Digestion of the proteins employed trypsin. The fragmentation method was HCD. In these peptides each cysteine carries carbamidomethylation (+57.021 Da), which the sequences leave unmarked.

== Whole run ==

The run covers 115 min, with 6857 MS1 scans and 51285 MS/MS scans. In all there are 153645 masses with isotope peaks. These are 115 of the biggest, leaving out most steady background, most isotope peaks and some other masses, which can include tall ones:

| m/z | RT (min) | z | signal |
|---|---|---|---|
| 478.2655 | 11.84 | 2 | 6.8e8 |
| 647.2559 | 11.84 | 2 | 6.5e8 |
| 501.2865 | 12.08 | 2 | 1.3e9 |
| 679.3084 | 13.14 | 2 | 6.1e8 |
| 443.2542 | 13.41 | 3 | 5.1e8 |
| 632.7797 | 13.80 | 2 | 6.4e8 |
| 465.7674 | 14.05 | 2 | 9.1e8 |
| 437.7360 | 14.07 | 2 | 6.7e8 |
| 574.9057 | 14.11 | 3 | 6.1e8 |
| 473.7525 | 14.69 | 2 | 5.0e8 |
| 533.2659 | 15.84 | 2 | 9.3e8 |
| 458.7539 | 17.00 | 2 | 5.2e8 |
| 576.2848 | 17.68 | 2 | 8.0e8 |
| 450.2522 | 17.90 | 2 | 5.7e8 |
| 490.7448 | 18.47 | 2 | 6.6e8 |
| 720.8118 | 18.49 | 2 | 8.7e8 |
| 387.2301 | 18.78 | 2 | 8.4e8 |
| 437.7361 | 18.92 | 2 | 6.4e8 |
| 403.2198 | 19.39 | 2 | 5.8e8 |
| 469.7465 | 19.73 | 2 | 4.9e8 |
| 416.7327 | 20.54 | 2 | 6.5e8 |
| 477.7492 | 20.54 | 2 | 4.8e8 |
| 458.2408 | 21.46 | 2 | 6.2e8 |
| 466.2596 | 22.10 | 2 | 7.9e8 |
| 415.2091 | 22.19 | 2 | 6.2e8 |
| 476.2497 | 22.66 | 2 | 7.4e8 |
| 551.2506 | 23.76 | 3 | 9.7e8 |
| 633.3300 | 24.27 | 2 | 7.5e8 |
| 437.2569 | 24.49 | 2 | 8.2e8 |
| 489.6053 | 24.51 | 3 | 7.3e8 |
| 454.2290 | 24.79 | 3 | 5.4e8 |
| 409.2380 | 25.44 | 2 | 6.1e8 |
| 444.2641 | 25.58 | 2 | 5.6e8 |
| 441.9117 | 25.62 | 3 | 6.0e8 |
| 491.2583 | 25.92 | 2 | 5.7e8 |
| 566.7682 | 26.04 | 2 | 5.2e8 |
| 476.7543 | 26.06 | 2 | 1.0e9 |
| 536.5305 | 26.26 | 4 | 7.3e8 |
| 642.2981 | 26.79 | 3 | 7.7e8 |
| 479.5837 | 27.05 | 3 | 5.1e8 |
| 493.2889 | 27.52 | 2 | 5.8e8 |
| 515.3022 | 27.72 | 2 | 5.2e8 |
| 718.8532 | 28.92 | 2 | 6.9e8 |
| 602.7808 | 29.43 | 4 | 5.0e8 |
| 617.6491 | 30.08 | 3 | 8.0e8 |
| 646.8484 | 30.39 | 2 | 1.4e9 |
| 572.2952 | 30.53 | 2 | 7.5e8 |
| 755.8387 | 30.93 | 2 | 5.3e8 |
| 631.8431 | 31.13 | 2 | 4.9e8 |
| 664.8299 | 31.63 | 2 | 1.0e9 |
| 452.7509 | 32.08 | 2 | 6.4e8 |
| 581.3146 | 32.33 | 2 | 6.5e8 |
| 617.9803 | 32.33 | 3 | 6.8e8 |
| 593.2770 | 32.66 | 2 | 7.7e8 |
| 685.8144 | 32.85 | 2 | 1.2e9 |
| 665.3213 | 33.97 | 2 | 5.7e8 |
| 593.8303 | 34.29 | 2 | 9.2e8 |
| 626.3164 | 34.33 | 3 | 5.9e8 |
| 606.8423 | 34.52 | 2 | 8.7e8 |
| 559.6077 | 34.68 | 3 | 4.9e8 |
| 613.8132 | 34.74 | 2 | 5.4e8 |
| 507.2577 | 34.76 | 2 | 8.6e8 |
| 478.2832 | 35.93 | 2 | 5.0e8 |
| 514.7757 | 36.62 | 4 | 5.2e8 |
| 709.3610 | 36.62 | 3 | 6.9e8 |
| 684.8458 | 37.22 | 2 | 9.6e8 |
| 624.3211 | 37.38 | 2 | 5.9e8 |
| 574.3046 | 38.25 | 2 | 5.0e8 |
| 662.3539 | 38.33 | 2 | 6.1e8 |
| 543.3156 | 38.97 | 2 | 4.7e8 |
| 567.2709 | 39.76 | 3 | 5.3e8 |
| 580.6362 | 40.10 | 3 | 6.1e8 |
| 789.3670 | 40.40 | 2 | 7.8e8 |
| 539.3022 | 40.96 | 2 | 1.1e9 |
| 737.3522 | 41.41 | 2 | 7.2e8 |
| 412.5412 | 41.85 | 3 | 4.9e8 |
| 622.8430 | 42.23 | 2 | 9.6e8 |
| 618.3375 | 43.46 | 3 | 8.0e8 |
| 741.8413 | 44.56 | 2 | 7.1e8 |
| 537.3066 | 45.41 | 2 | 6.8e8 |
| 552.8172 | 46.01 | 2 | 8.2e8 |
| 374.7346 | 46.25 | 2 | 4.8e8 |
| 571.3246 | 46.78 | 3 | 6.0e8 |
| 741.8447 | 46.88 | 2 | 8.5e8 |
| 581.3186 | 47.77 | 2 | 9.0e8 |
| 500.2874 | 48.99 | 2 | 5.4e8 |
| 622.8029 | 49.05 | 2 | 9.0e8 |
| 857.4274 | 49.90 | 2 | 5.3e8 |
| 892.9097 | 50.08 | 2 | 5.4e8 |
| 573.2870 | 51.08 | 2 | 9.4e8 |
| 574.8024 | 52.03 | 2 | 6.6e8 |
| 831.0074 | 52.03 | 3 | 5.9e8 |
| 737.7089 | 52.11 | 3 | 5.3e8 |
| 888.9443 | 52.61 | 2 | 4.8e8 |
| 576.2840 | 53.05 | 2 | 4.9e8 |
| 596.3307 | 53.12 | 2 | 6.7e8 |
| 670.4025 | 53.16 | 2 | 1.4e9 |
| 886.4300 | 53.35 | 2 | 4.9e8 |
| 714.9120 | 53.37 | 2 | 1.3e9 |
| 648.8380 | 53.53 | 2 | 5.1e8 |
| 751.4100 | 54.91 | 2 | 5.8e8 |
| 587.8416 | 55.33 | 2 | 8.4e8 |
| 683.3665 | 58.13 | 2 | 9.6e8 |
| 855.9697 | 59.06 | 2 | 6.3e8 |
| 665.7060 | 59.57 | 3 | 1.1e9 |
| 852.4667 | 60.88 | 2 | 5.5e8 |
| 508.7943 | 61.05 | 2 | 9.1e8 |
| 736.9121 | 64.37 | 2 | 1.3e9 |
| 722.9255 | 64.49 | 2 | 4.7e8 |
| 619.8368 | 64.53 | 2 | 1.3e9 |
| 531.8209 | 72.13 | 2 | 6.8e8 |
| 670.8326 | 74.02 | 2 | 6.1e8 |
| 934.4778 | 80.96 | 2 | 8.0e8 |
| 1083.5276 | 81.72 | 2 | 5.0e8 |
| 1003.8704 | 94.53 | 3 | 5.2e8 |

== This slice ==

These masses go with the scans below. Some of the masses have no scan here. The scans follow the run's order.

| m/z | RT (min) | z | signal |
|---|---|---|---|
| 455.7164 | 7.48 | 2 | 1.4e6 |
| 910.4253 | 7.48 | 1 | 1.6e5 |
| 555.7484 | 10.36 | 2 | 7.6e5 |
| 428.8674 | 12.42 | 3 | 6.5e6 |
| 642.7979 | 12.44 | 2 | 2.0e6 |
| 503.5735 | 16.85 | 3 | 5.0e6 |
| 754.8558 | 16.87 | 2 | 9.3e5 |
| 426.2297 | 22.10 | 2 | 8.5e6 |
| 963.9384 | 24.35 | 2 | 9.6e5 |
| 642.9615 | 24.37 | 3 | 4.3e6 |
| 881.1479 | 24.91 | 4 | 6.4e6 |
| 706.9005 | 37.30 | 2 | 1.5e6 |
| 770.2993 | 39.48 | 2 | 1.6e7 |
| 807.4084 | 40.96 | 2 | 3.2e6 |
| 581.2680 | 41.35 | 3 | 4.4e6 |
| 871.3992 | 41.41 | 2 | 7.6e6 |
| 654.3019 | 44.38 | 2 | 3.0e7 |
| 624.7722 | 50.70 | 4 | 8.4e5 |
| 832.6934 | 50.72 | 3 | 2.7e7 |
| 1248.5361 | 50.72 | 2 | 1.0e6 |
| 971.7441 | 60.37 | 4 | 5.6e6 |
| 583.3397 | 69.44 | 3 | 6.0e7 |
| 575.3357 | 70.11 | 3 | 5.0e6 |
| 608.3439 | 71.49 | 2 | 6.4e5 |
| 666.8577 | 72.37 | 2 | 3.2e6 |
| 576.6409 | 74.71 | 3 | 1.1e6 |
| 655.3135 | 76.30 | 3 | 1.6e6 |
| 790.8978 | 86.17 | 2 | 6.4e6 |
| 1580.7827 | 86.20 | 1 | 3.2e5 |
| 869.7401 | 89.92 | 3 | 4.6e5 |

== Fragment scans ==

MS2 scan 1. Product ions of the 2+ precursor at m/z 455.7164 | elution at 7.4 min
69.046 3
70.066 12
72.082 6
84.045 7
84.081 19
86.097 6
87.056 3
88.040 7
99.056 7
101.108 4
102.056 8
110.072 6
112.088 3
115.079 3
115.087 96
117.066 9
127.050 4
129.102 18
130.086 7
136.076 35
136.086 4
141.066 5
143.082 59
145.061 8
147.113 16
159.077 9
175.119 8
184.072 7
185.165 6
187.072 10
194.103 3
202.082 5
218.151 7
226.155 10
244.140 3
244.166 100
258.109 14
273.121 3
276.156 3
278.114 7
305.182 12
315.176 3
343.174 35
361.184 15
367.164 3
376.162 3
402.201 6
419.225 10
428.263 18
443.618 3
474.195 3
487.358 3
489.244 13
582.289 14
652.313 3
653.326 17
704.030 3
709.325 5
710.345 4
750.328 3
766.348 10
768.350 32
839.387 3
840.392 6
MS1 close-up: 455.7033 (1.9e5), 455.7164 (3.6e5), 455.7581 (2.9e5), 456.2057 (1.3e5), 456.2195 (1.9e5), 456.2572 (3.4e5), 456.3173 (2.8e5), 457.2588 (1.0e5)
Candidates:
#1 AADAYNSAK (near certain, 99%)
Peak labels:
- y(1), 147.113
- y(2), 218.151
- y(3), 305.182
- y(4), 419.225
- y(5), 582.289
- y(6), 653.326
- y(7), 768.350
- y(8), 839.387
- b(2), 143.082
- b(3), 258.109
- y(1)-18, 129.102
- y(1)-17, 130.086
- y(4)-17, 402.201
- y(7)-17^2, 376.162
- b(5)-18, 474.195
- a(2), 115.087
- int. SA-18, 141.066
- int. SA, 159.077
- int. AD, 187.072
- int. NSA, 273.121
- int. YN, 278.114
- immonium K-17, 84.081
- immonium N, 87.056
- immonium D, 88.040
- immonium K, 101.108
- immonium Y, 136.076
Another precursor seems to contribute: GSGGYQGER (2+), giving b(2) 145.061, y(1) 175.119, b(3) 202.082, y(3) 361.184, y(4) 489.244, y(6) 709.325, y(7) 766.348

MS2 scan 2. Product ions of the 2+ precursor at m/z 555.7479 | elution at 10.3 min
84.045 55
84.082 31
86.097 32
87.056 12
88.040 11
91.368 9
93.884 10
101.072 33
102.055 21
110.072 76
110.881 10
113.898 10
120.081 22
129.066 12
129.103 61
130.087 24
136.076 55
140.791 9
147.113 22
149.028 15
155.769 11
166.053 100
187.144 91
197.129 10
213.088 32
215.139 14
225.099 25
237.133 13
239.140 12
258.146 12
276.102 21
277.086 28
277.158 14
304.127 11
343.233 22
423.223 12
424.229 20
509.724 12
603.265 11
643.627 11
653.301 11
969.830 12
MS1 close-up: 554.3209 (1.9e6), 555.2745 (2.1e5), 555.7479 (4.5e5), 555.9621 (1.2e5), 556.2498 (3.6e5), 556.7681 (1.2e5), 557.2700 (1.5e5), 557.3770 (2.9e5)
Candidates: no confident match

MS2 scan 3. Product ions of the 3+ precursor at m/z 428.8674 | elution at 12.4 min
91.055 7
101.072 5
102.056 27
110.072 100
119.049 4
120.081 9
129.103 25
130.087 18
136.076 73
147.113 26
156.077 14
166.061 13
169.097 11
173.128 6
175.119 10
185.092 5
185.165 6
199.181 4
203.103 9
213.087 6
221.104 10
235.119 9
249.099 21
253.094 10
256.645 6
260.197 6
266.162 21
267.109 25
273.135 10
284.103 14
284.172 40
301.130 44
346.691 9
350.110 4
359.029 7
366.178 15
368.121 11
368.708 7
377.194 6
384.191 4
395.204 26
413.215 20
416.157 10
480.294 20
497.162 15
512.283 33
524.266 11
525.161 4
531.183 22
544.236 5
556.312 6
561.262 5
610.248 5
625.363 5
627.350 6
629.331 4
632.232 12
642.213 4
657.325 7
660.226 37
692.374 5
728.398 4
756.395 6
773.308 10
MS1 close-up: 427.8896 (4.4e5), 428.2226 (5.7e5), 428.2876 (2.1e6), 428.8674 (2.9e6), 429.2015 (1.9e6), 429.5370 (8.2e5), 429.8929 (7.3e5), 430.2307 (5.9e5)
Candidates:
#1 YHDDELVEHK (near certain, 99%)
Peak labels:
- y(1), 147.113
- y(2), 284.172
- y(3), 413.215
- y(4), 512.283
- y(4)^2, 256.645
- y(5), 625.363
- y(9)^2, 561.262
- b(2), 301.130
- b(3), 416.157
- b(4), 531.183
- b(5), 660.226
- b(6), 773.308
- y(1)-18, 129.103
- y(1)-17, 130.087
- y(2)-18, 266.162
- y(3)-18, 395.204
- y(6)-18^2, 368.708
- b(5)-18, 642.213
- a(2), 273.135
- a(5), 632.232
- int. EH-18, 249.099
- int. HD, 253.094
- int. EH, 267.109
- int. VEH, 366.178
- int. HDD, 368.121
- int. HDDE, 497.162
- immonium E, 102.056
- immonium H, 110.072
- immonium Y, 136.076

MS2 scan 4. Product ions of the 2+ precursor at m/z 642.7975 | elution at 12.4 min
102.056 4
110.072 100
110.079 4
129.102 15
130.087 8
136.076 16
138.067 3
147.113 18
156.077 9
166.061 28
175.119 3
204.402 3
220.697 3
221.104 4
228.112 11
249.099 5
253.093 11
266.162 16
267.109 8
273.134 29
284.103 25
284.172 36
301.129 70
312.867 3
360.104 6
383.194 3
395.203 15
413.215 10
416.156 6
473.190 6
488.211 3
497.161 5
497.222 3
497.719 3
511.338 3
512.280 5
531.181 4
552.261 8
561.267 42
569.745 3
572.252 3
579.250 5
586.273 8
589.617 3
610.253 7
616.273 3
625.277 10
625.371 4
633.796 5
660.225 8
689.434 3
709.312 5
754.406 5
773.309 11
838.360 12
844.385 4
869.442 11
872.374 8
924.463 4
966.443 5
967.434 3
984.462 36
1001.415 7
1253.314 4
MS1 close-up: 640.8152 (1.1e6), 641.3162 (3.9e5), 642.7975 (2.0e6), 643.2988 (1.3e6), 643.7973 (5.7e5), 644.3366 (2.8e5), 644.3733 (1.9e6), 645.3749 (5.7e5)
Same neutral mass as scan 3, at another charge and at about the same time. The peaks in common include scan 3's b(5), b(6), y(1), y(2), y(3), y(4), y(5) and y(9)^2.
Candidates:
#1 YHDDELVEHK (near certain, 99%)
Peak labels:
- y(1), 147.113
- y(2), 284.172
- y(3), 413.215
- y(4), 512.280
- y(5), 625.371
- y(6), 754.406
- y(7), 869.442
- y(8), 984.462
- y(9)^2, 561.267
- b(2), 301.129
- b(3), 416.156
- b(4), 531.181
- b(5), 660.225
- b(6), 773.309
- b(7), 872.374
- b(8), 1001.415
- b(9)^2, 569.745
- y(1)-18, 129.102
- y(1)-17, 130.087
- y(2)-18, 266.162
- y(3)-18, 395.203
- y(8)-18, 966.443
- y(8)-17, 967.434
- y(9)-18^2, 552.261
- a(2), 273.134
- a(7), 844.385
- precursor-18^2, 633.796
- int. EH-18, 249.099
- int. HD, 253.093
- int. EH, 267.109
- int. DDE, 360.104
- int. DDEL, 473.190
- int. HDDE, 497.161
- immonium E, 102.056
- immonium H, 110.072
- immonium Y, 136.076

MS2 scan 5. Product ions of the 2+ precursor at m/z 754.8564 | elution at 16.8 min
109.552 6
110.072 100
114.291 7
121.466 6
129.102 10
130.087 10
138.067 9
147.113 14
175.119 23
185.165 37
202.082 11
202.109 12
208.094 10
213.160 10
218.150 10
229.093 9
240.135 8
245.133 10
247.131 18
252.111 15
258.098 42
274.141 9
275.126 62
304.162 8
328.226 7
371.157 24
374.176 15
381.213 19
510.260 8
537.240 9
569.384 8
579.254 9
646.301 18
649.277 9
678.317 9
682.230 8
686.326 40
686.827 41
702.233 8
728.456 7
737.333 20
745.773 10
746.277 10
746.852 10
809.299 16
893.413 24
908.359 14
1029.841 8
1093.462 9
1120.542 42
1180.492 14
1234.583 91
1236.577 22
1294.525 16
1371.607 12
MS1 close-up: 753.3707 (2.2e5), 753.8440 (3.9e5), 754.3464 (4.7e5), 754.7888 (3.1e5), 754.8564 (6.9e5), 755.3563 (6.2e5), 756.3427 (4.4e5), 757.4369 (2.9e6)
Candidates:
#1 HHNGGIGSGISMGER (near certain, 99%)
Peak labels:
- y(1), 175.119
- y(2), 304.162
- y(5), 579.254
- y(9), 893.413
- y(12), 1120.542
- y(13), 1234.583
- y(14)^2, 686.326
- b(2), 275.126
- b(3)-18, 371.157
- a(2), 247.131
- int. GSG, 202.082
- int. NGG, 229.093
- int. HN, 252.111
- immonium H, 110.072
- y(14)^2 isotope, 686.827

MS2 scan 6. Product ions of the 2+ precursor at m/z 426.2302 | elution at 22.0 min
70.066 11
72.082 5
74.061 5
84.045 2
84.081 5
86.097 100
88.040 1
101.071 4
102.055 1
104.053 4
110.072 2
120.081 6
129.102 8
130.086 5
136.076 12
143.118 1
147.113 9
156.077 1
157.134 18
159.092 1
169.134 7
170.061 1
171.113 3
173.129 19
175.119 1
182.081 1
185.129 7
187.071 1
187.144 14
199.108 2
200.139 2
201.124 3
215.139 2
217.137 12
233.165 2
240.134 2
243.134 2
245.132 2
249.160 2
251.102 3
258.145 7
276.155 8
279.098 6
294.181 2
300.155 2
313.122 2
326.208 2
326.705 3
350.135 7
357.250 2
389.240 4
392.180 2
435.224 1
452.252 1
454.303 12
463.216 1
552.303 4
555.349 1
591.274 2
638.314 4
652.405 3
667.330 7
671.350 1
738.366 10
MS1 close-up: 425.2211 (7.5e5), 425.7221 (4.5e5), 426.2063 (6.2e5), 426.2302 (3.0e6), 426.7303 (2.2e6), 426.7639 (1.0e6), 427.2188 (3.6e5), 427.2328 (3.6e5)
Candidates:
#1 LADYIEK (near certain, 99%)
Peak labels:
- y(1), 147.113
- y(2), 276.155
- y(3), 389.240
- y(4), 552.303
- y(5), 667.330
- y(6), 738.366
- b(2), 185.129
- b(3), 300.155
- b(4), 463.216
- y(1)-18, 129.102
- y(1)-17, 130.086
- y(2)-18, 258.145
- a(2), 157.134
- a(4), 435.224
- int. AD, 187.071
- int. IE-28, 215.139
- int. IE, 243.134
- int. DY-28, 251.102
- int. DY, 279.098
- int. ADY, 350.135
- int. DYI, 392.180
- immonium E-18, 84.045
- immonium K-17, 84.081
- immonium L/I, 86.097
- immonium D, 88.040
- immonium E, 102.055
- immonium Y, 136.076

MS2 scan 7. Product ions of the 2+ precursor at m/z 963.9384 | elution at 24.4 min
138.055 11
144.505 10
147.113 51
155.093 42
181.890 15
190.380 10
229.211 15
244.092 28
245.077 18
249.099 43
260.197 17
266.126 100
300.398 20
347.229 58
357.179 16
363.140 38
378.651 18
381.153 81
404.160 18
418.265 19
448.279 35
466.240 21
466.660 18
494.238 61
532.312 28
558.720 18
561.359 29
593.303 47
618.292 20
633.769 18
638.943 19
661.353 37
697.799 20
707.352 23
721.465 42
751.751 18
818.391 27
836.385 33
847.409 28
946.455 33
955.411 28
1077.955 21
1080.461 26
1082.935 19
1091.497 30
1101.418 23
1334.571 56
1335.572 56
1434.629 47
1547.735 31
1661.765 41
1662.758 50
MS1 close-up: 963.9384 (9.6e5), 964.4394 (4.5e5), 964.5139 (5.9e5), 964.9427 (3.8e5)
Candidates:
#1 HQDIVNEEDADENASIK (near certain, 99%)
Peak labels:
- y(1), 147.113
- y(2), 260.197
- y(3), 347.229
- y(4), 418.265
- y(5), 532.312
- y(6), 661.353
- y(8), 847.409
- y(10), 1091.497
- y(12), 1334.571
- y(15), 1661.765
- b(2), 266.126
- b(3), 381.153
- b(4), 494.238
- b(5), 593.303
- b(6), 707.352
- b(7), 836.385
- b(9), 1080.461
- b(11)^2, 633.769
- b(2)-17, 249.099
- b(3)-18, 363.140
- b(7)-18, 818.391
- a(4), 466.240
- precursor-17^2, 955.411
- int. QD, 244.092
- int. ED, 245.077
- int. QDI, 357.179
- y(12) isotope, 1335.572
- y(15) isotope, 1662.758

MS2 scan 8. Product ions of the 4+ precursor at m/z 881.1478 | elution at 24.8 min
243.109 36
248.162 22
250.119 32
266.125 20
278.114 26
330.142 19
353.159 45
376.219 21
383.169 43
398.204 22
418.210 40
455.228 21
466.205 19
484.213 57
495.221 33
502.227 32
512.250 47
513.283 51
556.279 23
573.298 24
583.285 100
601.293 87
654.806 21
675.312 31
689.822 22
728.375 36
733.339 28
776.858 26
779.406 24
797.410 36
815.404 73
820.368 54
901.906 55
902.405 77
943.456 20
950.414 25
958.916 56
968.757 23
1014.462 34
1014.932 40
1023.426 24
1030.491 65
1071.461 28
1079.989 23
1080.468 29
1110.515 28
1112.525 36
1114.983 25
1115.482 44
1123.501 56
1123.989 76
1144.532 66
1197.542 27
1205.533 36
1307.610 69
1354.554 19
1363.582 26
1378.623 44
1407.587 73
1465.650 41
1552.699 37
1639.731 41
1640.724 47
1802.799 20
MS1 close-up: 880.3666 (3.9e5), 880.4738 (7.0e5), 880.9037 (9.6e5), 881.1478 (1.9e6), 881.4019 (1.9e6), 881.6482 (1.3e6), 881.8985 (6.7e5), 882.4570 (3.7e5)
Candidates:
#1 VTGGGTGAPVSNNYSNQNYSSSAYNSQSSQHQTK selected as M+1 (toss-up, 50%)
#2 VTGGGTGAPVSNNYSN[+0.9840]QNYSSSAYNSQSSQHQTK (long shot, 30%)
#3 VTGGGTGAPVSNNYSNQN[+0.9840]YSSSAYNSQSSQHQTK (long shot, 5%)
#4 VTGGGTGAPVSNNYSNQ[+0.9840]NYSSSAYNSQSSQHQTK (long shot, 5%)
The 1 Da shift has two readings: isotope or deamidation.
Peak labels, assuming the first:
- y(2), 248.162
- y(3), 376.219
- y(4), 513.283
- y(6), 728.375
- y(7), 815.404
- y(8), 943.456
- y(9), 1030.491
- y(10), 1144.532
- y(11), 1307.610
- y(12), 1378.623
- y(12)^2, 689.822
- y(13), 1465.650
- y(13)^2, 733.339
- y(14), 1552.699
- y(14)^2, 776.858
- y(15), 1639.731
- y(15)^2, 820.368
- y(16), 1802.799
- y(16)^2, 901.906
- y(17)^2, 958.916
- y(19)^2, 1079.989
- y(20)^2, 1123.501
- b(8), 601.293
- b(10), 797.410
- b(13), 1112.525
- y(17)-17^2, 950.414
- y(19)-17^2, 1071.461
- y(20)-17^2, 1114.983
- b(6)-18, 455.228
- b(7)-18, 512.250
- b(8)-18, 583.285
- b(10)-18, 779.406
- a(8), 573.298
- int. NQ, 243.109
- int. NY-28, 250.119
- int. QH, 266.125
- int. NY, 278.114
- int. SNQ, 330.142
- int. SQH, 353.159
- int. PVSN, 398.204
- int. PVSNNY, 675.312
- y(16)^2 isotope, 902.405
- y(20)-17^2 isotope, 1115.482
- y(15) isotope, 1640.724

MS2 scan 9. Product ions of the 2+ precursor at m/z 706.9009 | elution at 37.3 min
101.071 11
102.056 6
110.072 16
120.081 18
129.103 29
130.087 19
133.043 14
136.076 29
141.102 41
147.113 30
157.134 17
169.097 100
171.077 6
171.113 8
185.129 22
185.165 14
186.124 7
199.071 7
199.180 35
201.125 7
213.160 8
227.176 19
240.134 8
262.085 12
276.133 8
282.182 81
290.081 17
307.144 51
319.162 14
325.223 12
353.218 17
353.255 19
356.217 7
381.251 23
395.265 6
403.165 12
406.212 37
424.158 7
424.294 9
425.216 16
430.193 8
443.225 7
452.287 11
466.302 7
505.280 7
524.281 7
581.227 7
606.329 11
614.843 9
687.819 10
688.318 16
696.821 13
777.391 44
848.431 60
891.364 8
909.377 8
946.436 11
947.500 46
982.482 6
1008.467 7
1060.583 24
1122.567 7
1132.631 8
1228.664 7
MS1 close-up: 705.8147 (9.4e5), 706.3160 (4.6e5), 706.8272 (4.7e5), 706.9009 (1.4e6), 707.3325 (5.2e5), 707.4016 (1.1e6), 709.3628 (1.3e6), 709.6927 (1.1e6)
Candidates:
#1 LAPALVAGNTVVCK (near certain, 99%)
Peak labels:
- y(1), 147.113
- y(2), 307.144
- y(3), 406.212
- y(4), 505.280
- y(5), 606.329
- y(7), 777.391
- y(8), 848.431
- y(9), 947.500
- y(10), 1060.583
- y(12), 1228.664
- y(12)^2, 614.843
- b(2), 185.129
- b(3), 282.182
- b(4), 353.218
- b(5), 466.302
- y(1)-18, 129.103
- y(1)-17, 130.087
- a(2), 157.134
- a(4), 325.223
- int. AP-28, 141.102
- int. AP, 169.097
- int. VA, 171.113
- int. LV-28, 185.165
- int. TV, 201.125
- int. LV, 213.160
- int. APA, 240.134
- int. PALV, 381.251
- int. PALVA, 452.287
- immonium C(cam), 133.043

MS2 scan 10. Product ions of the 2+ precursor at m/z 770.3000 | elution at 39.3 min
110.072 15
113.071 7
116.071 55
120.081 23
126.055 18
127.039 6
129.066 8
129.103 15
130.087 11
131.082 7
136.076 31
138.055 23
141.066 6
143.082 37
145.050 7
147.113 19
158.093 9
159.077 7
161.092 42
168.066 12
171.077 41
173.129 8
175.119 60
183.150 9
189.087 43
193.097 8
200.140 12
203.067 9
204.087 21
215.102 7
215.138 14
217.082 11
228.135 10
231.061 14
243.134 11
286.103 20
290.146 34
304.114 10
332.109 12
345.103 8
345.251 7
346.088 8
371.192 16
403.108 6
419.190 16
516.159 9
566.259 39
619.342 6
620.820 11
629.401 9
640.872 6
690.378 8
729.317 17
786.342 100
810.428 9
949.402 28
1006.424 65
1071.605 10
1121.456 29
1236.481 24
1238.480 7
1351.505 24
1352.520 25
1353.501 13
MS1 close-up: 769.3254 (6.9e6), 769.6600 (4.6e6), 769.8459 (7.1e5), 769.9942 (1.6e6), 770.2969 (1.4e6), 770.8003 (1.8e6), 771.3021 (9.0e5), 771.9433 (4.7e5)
Candidates:
#1 STDDDGYGYFEDR (near certain, 99%)
Peak labels:
- y(1), 175.119
- y(2), 290.146
- y(3), 419.190
- y(4), 566.259
- y(5), 729.317
- y(6), 786.342
- y(7), 949.402
- y(8), 1006.424
- y(9), 1121.456
- y(10), 1236.481
- y(11), 1351.505
- b(2), 189.087
- b(3), 304.114
- y(1)-17, 158.093
- b(2)-18, 171.077
- b(3)-18, 286.103
- b(5)-18, 516.159
- a(2), 161.092
- int. DD-28, 203.067
- int. TD, 217.082
- int. DD, 231.061
- int. TDD, 332.109
- int. DDD, 346.088
- int. DDDG, 403.108
- immonium F, 120.081
- immonium Y, 136.076
- y(11) isotope, 1352.520

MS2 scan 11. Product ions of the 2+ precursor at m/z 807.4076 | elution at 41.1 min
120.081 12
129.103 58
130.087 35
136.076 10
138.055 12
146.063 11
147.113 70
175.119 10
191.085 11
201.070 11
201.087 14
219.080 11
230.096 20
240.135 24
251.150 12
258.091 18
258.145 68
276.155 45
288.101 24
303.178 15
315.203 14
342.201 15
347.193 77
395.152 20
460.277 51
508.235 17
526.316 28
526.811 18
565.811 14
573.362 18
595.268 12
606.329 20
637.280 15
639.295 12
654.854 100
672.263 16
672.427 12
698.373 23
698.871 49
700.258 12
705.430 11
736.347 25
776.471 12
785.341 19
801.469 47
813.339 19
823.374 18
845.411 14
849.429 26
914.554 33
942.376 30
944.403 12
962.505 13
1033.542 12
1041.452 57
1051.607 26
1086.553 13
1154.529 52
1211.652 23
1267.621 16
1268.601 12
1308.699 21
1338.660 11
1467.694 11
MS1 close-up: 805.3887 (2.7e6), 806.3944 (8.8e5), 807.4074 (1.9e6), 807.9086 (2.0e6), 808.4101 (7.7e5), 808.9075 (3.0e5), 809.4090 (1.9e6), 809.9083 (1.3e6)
Candidates:
#1 MSSPCHIEVILAEK (near certain, 99%)
Peak labels:
- y(1), 147.113
- y(2), 276.155
- y(3), 347.193
- y(4), 460.277
- y(5), 573.362
- y(6), 672.427
- y(7), 801.469
- y(8), 914.554
- y(9), 1051.607
- y(9)^2, 526.316
- y(10), 1211.652
- y(10)^2, 606.329
- y(11), 1308.699
- y(11)^2, 654.854
- y(12)^2, 698.373
- b(2), 219.080
- b(6), 700.258
- b(7), 813.339
- b(8), 942.376
- b(9), 1041.452
- b(10), 1154.529
- b(11), 1267.621
- b(12), 1338.660
- b(13), 1467.694
- y(1)-18, 129.103
- y(1)-17, 130.087
- y(2)-18, 258.145
- b(2)-18, 201.070
- b(3)-18, 288.101
- a(2), 191.085
- a(6), 672.263
- a(7), 785.341
- int. AE, 201.087
- int. PC-28, 230.096
- int. HI, 251.150
- int. PC, 258.091
- int. IEV, 342.201
- int. PCH, 395.152
- int. PCHI, 508.235
- int. PCHIE, 637.280
- int. PCHIEV, 736.347

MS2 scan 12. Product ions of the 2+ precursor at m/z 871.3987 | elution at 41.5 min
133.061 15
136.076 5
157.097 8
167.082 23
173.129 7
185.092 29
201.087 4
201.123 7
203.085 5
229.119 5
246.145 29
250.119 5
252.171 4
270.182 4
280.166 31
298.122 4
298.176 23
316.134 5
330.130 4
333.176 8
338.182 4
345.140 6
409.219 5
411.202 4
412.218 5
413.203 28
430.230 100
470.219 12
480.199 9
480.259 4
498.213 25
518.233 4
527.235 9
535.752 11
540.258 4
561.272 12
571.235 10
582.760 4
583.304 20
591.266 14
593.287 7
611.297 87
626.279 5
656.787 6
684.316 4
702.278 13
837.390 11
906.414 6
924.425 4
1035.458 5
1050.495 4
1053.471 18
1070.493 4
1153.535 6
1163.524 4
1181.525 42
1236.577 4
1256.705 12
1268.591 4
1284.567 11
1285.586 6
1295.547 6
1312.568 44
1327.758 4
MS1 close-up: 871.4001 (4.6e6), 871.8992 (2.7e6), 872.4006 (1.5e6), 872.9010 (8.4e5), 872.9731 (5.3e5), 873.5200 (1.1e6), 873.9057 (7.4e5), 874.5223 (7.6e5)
Candidates:
#1 MAASHLPESEQMPSLN (near certain, 99%)
Peak labels:
- y(1), 133.061
- y(2), 246.145
- y(3), 333.176
- y(4), 430.230
- y(5), 561.272
- b(2), 203.085
- b(5), 498.213
- b(6), 611.297
- b(8), 837.390
- b(9), 924.425
- b(10), 1053.471
- b(10)^2, 527.235
- b(11), 1181.525
- b(11)^2, 591.266
- b(12), 1312.568
- b(12)^2, 656.787
- y(2)-17, 229.119
- y(4)-18, 412.218
- y(4)-17, 413.203
- b(5)-18, 480.199
- b(6)-18, 593.287
- b(9)-18, 906.414
- b(10)-18, 1035.458
- b(10)-18^2, 518.233
- b(11)-18, 1163.524
- b(11)-17^2, 582.760
- b(12)-17, 1295.547
- a(5), 470.219
- a(6), 583.304
- a(11), 1153.535
- a(12), 1284.567
- int. PS-28, 157.097
- int. PS-18, 167.082
- int. SL-28, 173.129
- int. PS, 185.092
- int. SL, 201.123
- int. PSL-18, 280.166
- int. MPS-18, 298.122
- int. PSL, 298.176
- int. MPS, 316.134
- int. SHL, 338.182
- int. SEQ, 345.140
- int. ASHL, 409.219
- int. PESEQ, 571.235
- int. PESEQM, 702.278

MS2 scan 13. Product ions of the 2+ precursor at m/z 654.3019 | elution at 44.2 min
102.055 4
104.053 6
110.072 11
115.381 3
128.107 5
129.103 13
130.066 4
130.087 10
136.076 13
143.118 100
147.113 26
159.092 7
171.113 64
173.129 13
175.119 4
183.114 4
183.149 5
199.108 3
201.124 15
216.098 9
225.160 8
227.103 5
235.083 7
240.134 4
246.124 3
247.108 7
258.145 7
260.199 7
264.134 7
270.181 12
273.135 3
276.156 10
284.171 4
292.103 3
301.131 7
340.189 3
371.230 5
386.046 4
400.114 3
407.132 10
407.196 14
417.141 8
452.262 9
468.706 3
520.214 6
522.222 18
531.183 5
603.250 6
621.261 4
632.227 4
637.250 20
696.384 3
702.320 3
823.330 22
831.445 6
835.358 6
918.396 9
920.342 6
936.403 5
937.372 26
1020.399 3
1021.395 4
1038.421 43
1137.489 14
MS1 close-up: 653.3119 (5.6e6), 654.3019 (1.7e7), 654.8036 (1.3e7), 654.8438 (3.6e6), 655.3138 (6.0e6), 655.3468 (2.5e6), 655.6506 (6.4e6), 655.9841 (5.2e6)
Candidates: unassigned

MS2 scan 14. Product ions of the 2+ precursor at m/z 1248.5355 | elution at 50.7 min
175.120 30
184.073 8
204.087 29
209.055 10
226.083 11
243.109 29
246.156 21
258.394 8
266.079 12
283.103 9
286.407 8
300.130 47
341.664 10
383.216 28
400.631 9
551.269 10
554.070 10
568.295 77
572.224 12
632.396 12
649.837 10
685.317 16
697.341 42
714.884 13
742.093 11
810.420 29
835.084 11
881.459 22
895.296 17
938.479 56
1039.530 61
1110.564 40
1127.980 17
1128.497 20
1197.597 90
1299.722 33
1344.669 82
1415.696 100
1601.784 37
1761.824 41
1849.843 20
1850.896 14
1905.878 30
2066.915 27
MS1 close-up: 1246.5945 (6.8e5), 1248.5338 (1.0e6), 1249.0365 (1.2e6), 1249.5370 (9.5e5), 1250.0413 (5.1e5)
Candidates:
#1 NQGMCGSCWAFSATGALEGQHAR (near certain, 99%)
Peak labels:
- y(1), 175.120
- y(2), 246.156
- y(3), 383.216
- y(5), 568.295
- y(6), 697.341
- y(7), 810.420
- y(8), 881.459
- y(9), 938.479
- y(10), 1039.530
- y(11), 1110.564
- y(12), 1197.597
- y(13), 1344.669
- y(14), 1415.696
- y(15), 1601.784
- y(16), 1761.824
- y(18), 1905.878
- b(2), 243.109
- b(3), 300.130
- b(8), 895.296
- y(5)-17, 551.269
- b(2)-17, 226.083
- b(3)-17, 283.103

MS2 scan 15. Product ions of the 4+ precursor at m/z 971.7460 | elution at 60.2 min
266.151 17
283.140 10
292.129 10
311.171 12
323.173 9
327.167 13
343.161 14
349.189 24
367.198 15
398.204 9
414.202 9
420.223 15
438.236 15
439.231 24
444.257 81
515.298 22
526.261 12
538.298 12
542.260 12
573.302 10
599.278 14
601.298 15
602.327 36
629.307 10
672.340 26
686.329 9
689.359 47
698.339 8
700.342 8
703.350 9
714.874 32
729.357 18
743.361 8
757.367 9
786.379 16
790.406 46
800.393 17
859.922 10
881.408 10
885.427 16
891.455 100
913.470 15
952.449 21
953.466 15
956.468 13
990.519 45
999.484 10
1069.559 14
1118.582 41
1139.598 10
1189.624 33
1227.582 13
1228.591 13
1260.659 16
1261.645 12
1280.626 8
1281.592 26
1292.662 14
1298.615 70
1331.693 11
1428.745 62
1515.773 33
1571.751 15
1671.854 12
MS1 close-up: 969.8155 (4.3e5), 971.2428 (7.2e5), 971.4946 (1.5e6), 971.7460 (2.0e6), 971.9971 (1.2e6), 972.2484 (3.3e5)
Candidates: no peptide assigned

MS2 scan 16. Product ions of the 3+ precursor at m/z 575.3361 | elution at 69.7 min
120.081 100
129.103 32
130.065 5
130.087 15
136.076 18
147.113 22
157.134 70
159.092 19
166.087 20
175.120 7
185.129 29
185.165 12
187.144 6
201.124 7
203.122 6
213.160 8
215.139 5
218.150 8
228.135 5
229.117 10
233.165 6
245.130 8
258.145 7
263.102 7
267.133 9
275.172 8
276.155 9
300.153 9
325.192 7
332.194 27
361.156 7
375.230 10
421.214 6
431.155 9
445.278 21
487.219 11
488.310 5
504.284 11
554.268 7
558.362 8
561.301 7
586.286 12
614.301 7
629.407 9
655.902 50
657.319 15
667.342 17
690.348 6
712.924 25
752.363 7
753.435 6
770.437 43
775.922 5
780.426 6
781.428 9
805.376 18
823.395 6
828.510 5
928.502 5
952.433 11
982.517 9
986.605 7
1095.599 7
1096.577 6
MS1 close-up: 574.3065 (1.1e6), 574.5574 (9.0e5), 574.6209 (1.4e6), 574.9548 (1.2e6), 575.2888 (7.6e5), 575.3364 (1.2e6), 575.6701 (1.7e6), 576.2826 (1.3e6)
Candidates:
#1 ALDNPARPFLAILGGAK (near certain, 99%)
Peak labels:
- y(1), 147.113
- y(2), 218.150
- y(3), 275.172
- y(4), 332.194
- y(5), 445.278
- y(6), 558.362
- y(10), 986.605
- y(13)^2, 655.902
- y(14)^2, 712.924
- y(15)^2, 770.437
- b(2), 185.129
- b(3), 300.153
- b(9), 982.517
- b(10), 1095.599
- y(1)-18, 129.103
- y(1)-17, 130.087
- y(2)-17, 201.124
- y(3)-17, 258.145
- a(2), 157.134
- int. LGG, 228.135
- int. LD, 229.117
- int. PF, 245.130
- immonium F, 120.081
Another precursor seems to contribute: GKDDAVALFDEWVEK (3+), giving y(2) 276.155, b(5) 487.219, y(4) 561.301, b(6) 586.286, b(7) 657.319, y(5) 690.348, y(6) 805.376

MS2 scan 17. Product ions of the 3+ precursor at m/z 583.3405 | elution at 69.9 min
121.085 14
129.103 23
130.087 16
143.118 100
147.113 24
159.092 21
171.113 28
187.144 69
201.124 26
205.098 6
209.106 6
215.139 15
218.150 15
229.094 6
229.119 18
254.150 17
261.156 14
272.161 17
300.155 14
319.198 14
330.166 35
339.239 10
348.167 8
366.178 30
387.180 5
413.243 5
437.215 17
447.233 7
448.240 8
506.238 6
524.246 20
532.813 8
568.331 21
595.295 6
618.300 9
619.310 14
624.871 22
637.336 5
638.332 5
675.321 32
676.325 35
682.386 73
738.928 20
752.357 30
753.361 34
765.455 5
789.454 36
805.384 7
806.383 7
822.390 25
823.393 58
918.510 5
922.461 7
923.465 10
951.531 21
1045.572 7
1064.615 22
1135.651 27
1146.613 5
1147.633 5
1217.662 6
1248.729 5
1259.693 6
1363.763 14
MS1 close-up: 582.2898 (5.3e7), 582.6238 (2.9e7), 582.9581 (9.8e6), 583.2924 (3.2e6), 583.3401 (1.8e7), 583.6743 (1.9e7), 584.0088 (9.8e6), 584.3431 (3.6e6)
Candidates: unknown
Some peaks fit a peptide that may have been co-isolated: DLHASLDAVFGGNWNK (3+), giving y(1) 147.113, b(2) 229.119, y(2) 261.156, b(3) 366.178, b(4) 437.215, y(3) 447.233, b(5) 524.246, y(5) 618.300, y(6) 675.321, b(7) 752.357, y(7) 822.390, b(8) 823.393, b(9) 922.461

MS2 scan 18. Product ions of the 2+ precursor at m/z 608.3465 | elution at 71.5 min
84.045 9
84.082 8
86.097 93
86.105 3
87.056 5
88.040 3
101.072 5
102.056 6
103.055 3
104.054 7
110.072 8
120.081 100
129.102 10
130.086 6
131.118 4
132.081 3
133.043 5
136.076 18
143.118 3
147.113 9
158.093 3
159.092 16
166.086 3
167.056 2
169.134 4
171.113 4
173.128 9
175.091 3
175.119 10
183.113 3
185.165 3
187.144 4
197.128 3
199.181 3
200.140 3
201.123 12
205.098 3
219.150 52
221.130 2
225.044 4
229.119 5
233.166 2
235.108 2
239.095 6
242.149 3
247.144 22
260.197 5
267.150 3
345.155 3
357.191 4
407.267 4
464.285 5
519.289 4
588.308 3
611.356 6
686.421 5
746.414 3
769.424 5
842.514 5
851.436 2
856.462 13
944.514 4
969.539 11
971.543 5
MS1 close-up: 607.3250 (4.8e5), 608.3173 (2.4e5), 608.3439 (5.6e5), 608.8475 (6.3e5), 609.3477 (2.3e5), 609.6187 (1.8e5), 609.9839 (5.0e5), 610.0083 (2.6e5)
Candidates:
#1 FVISSAFGFLK (near certain, 99%)
Peak labels:
- y(1), 147.113
- y(2), 260.197
- y(3), 407.267
- y(4), 464.285
- y(5), 611.356
- y(7), 769.424
- y(8), 856.462
- y(9), 969.539
- b(2), 247.144
- y(1)-18, 129.102
- y(1)-17, 130.086
- a(2), 219.150
- int. IS-28, 173.128
- int. IS-18, 183.113
- int. IS, 201.123
- int. FG, 205.098
- immonium K-17, 84.082
- immonium L/I, 86.097
- immonium F, 120.081

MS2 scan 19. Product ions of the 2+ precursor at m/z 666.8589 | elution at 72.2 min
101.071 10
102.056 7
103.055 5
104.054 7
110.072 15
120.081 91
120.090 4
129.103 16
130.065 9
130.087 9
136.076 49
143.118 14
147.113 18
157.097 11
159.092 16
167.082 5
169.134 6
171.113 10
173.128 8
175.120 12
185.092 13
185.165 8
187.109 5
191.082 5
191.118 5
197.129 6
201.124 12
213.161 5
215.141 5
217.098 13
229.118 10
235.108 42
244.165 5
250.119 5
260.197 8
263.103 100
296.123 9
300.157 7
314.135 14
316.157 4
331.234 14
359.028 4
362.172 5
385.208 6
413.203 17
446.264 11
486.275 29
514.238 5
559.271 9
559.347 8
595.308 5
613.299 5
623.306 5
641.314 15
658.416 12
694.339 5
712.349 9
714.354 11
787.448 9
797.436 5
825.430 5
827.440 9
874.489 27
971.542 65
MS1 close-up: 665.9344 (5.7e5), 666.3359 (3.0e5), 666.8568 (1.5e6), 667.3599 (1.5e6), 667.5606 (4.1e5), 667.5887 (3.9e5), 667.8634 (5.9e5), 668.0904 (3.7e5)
Candidates:
#1 FDVPSEVLDALK (near certain, 99%)
Peak labels:
- y(1), 147.113
- y(2), 260.197
- y(3), 331.234
- y(4), 446.264
- y(5), 559.347
- y(6), 658.416
- y(8), 874.489
- y(9), 971.542
- y(9)^2, 486.275
- b(2), 263.103
- b(3), 362.172
- y(1)-18, 129.103
- y(1)-17, 130.087
- a(2), 235.108
- int. PS-28, 157.097
- int. PS-18, 167.082
- int. VP-28, 169.134
- int. PS, 185.092
- int. VL-28, 185.165
- int. VP, 197.129
- int. EV-28, 201.124
- int. VL, 213.161
- int. EV, 229.118
- int. PSE-18, 296.123
- int. LDA, 300.157
- int. PSE, 314.135
- int. VPSE, 413.203
- int. PSEVLD, 641.314
- immonium E, 102.056
- immonium F, 120.081

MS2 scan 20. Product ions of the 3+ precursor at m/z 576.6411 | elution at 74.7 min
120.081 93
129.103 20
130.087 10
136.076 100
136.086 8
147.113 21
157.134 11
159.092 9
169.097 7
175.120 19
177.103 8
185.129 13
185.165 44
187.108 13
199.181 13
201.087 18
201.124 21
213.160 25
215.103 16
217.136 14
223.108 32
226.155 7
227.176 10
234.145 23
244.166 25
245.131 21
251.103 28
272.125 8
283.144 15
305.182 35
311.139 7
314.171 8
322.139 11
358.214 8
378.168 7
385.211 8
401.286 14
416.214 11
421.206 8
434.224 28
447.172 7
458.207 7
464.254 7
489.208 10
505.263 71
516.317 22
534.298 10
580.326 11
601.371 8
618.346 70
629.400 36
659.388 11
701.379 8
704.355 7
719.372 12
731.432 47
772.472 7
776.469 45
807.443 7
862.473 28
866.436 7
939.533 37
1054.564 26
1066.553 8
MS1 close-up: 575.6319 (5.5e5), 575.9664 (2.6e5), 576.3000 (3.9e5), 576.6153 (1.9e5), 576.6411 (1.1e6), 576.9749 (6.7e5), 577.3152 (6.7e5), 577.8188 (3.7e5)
Candidates:
#1 IVSYAQGFMLLAEASK (near certain, 99%)
Peak labels:
- y(1), 147.113
- y(2), 234.145
- y(3), 305.182
- y(4), 434.224
- y(5), 505.263
- y(6), 618.346
- y(7), 731.432
- y(8), 862.473
- y(10), 1066.553
- b(2), 213.160
- b(5), 534.298
- b(7), 719.372
- b(8), 866.436
- y(1)-18, 129.103
- y(1)-17, 130.087
- y(4)-18, 416.214
- a(2), 185.165
- int. LA-28, 157.134
- int. VS-18, 169.097
- int. LA, 185.129
- int. VS, 187.108
- int. LL-28, 199.181
- int. AE, 201.087
- int. ML-28, 217.136
- int. SY-28, 223.108
- int. LL, 227.176
- int. ML, 245.131
- int. SY, 251.103
- int. AEA, 272.125
- int. LAE, 314.171
- int. SYA, 322.139
- int. MLL, 358.214
- int. LAEA, 385.211
- int. VSYA, 421.206
- immonium F, 120.081
- immonium Y, 136.076

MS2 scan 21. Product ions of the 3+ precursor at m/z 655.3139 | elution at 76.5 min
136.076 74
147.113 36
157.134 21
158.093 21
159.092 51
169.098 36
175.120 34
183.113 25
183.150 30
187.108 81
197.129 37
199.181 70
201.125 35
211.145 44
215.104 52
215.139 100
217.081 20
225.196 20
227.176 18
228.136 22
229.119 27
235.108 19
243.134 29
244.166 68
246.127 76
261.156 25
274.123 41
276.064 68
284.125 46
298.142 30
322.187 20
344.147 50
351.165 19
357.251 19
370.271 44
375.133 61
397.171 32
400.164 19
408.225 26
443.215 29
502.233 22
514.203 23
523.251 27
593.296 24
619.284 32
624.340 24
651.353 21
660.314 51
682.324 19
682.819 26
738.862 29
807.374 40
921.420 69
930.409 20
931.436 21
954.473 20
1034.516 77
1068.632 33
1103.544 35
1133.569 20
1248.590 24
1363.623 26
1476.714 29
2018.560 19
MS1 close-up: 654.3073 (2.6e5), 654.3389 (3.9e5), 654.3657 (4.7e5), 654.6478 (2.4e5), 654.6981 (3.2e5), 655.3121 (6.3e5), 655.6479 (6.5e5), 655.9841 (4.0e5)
Candidates:
#1 VDCLLDDVLNFHDFNK (near certain, 99%)
Peak labels:
- y(1), 147.113
- y(2), 261.156
- y(3), 408.225
- y(4), 523.251
- y(5), 660.314
- y(6), 807.374
- y(7), 921.420
- y(8), 1034.516
- y(9), 1133.569
- y(10), 1248.590
- y(11), 1363.623
- y(11)^2, 682.324
- y(12), 1476.714
- y(12)^2, 738.862
- b(2), 215.104
- b(3), 375.133
- b(8), 930.409
- a(2), 187.108
- int. LDD, 344.147
- int. FHD, 400.164
- int. LDDV, 443.215
- int. DCLL, 502.233
- int. NFHD, 514.203

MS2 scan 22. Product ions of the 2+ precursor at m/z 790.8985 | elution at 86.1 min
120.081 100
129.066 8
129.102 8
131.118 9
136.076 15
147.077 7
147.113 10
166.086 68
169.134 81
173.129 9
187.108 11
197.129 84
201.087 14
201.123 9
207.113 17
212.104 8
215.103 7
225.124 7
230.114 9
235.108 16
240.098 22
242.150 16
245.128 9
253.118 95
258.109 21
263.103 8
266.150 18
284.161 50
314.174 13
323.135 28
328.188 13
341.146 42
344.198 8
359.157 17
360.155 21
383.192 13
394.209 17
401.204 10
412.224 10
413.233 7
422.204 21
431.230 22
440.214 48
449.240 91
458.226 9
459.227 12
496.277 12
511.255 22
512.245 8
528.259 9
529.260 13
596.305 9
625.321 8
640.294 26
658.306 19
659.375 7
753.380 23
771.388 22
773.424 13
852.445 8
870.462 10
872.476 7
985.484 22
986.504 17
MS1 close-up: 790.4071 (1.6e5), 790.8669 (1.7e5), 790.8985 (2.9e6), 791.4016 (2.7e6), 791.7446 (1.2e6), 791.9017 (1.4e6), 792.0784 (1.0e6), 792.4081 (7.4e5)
Candidates:
#1 EQTVAELVDFPVSF (near certain, 99%)
Peak labels:
- y(1), 166.086
- y(2), 253.118
- y(4), 449.240
- y(5), 596.305
- b(2), 258.109
- b(3), 359.157
- b(4), 458.226
- b(5), 529.260
- b(6), 658.306
- b(7), 771.388
- b(8), 870.462
- b(9), 985.484
- y(2)-18, 235.108
- y(4)-18, 431.230
- b(2)-18, 240.098
- b(3)-18, 341.146
- b(4)-18, 440.214
- b(5)-18, 511.255
- b(6)-18, 640.294
- b(7)-18, 753.380
- b(8)-18, 852.445
- a(2), 230.114
- int. PV-28, 169.134
- int. TV-28, 173.129
- int. VS, 187.108
- int. PV, 197.129
- int. AE, 201.087
- int. TV, 201.123
- int. VD, 215.103
- int. FP, 245.128
- int. DF, 263.103
- int. PVS-18, 266.150
- int. PVS, 284.161
- int. AEL, 314.174
- int. LVD, 328.188
- int. FPV, 344.198
- int. DFP, 360.155
- int. TVAE, 401.204
- int. VDFP, 459.227
- immonium F, 120.081

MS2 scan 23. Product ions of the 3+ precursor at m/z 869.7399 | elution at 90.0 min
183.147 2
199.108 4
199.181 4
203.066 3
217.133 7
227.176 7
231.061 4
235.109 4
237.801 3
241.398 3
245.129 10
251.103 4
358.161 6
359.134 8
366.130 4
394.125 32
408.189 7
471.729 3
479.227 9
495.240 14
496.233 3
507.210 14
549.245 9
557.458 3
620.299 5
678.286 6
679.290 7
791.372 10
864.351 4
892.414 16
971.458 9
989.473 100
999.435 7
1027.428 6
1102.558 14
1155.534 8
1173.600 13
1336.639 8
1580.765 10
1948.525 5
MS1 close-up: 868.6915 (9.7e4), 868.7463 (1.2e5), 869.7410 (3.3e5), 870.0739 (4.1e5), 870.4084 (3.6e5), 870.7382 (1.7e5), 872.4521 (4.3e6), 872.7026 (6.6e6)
Candidates:
#1 DDYILEDYPFYALPTLEMNER (near certain, 99%)
Peak labels:
- y(4), 549.245
- y(5), 678.286
- y(6), 791.372
- y(7), 892.414
- y(8), 989.473
- y(8)^2, 495.240
- y(9), 1102.558
- y(10), 1173.600
- y(13), 1580.765
- b(2), 231.061
- b(3), 394.125
- b(4), 507.210
- b(5), 620.299
- b(7), 864.351
- b(8), 1027.428
- y(8)-18, 971.458
- a(2), 203.066
- a(3), 366.130
- a(8), 999.435
- int. PT, 199.108
- int. IL-28, 199.181
- int. PF-28, 217.133
- int. IL, 227.176
- int. YA, 235.109
- int. PF, 245.129
- int. LED, 358.161
- int. YPF, 408.189
- int. PFYA, 479.227

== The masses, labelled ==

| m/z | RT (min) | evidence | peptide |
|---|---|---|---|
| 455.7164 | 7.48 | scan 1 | AADAYNSAK |
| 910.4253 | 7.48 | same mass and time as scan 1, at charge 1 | AADAYNSAK |
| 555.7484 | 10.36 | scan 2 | unlabelled |
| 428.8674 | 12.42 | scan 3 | YHDDELVEHK |
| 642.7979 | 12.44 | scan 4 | YHDDELVEHK |
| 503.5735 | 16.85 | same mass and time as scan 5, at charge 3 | HHNGGIGSGISMGER |
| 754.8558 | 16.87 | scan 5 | HHNGGIGSGISMGER |
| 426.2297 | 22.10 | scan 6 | LADYIEK |
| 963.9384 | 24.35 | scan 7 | HQDIVNEEDADENASIK |
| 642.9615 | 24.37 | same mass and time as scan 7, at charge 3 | HQDIVNEEDADENASIK |
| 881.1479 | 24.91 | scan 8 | VTGGGTGAPVSNNYSNQNYSSSAYNSQSSQHQTK selected as M+1 (uncertain) |
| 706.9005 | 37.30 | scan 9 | LAPALVAGNTVVCK |
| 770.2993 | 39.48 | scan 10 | STDDDGYGYFEDR |
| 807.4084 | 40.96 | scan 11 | MSSPCHIEVILAEK |
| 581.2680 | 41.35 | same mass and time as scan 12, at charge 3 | MAASHLPESEQMPSLN |
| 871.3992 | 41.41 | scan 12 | MAASHLPESEQMPSLN |
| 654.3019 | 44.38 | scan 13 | unlabelled |
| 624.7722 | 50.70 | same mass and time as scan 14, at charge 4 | NQGMCGSCWAFSATGALEGQHAR |
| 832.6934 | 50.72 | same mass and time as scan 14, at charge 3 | NQGMCGSCWAFSATGALEGQHAR |
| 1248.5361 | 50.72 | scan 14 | NQGMCGSCWAFSATGALEGQHAR |
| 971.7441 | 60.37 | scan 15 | unlabelled |
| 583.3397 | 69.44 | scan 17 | unlabelled |
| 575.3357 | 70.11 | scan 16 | ALDNPARPFLAILGGAK |
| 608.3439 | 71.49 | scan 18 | FVISSAFGFLK |
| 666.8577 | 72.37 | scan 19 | FDVPSEVLDALK |
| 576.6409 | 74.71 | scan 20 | IVSYAQGFMLLAEASK |
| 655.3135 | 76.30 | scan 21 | VDCLLDDVLNFHDFNK |
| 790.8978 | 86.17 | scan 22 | EQTVAELVDFPVSF |
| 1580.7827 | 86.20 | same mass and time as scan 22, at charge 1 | EQTVAELVDFPVSF |
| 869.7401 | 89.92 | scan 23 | DDYILEDYPFYALPTLEMNER |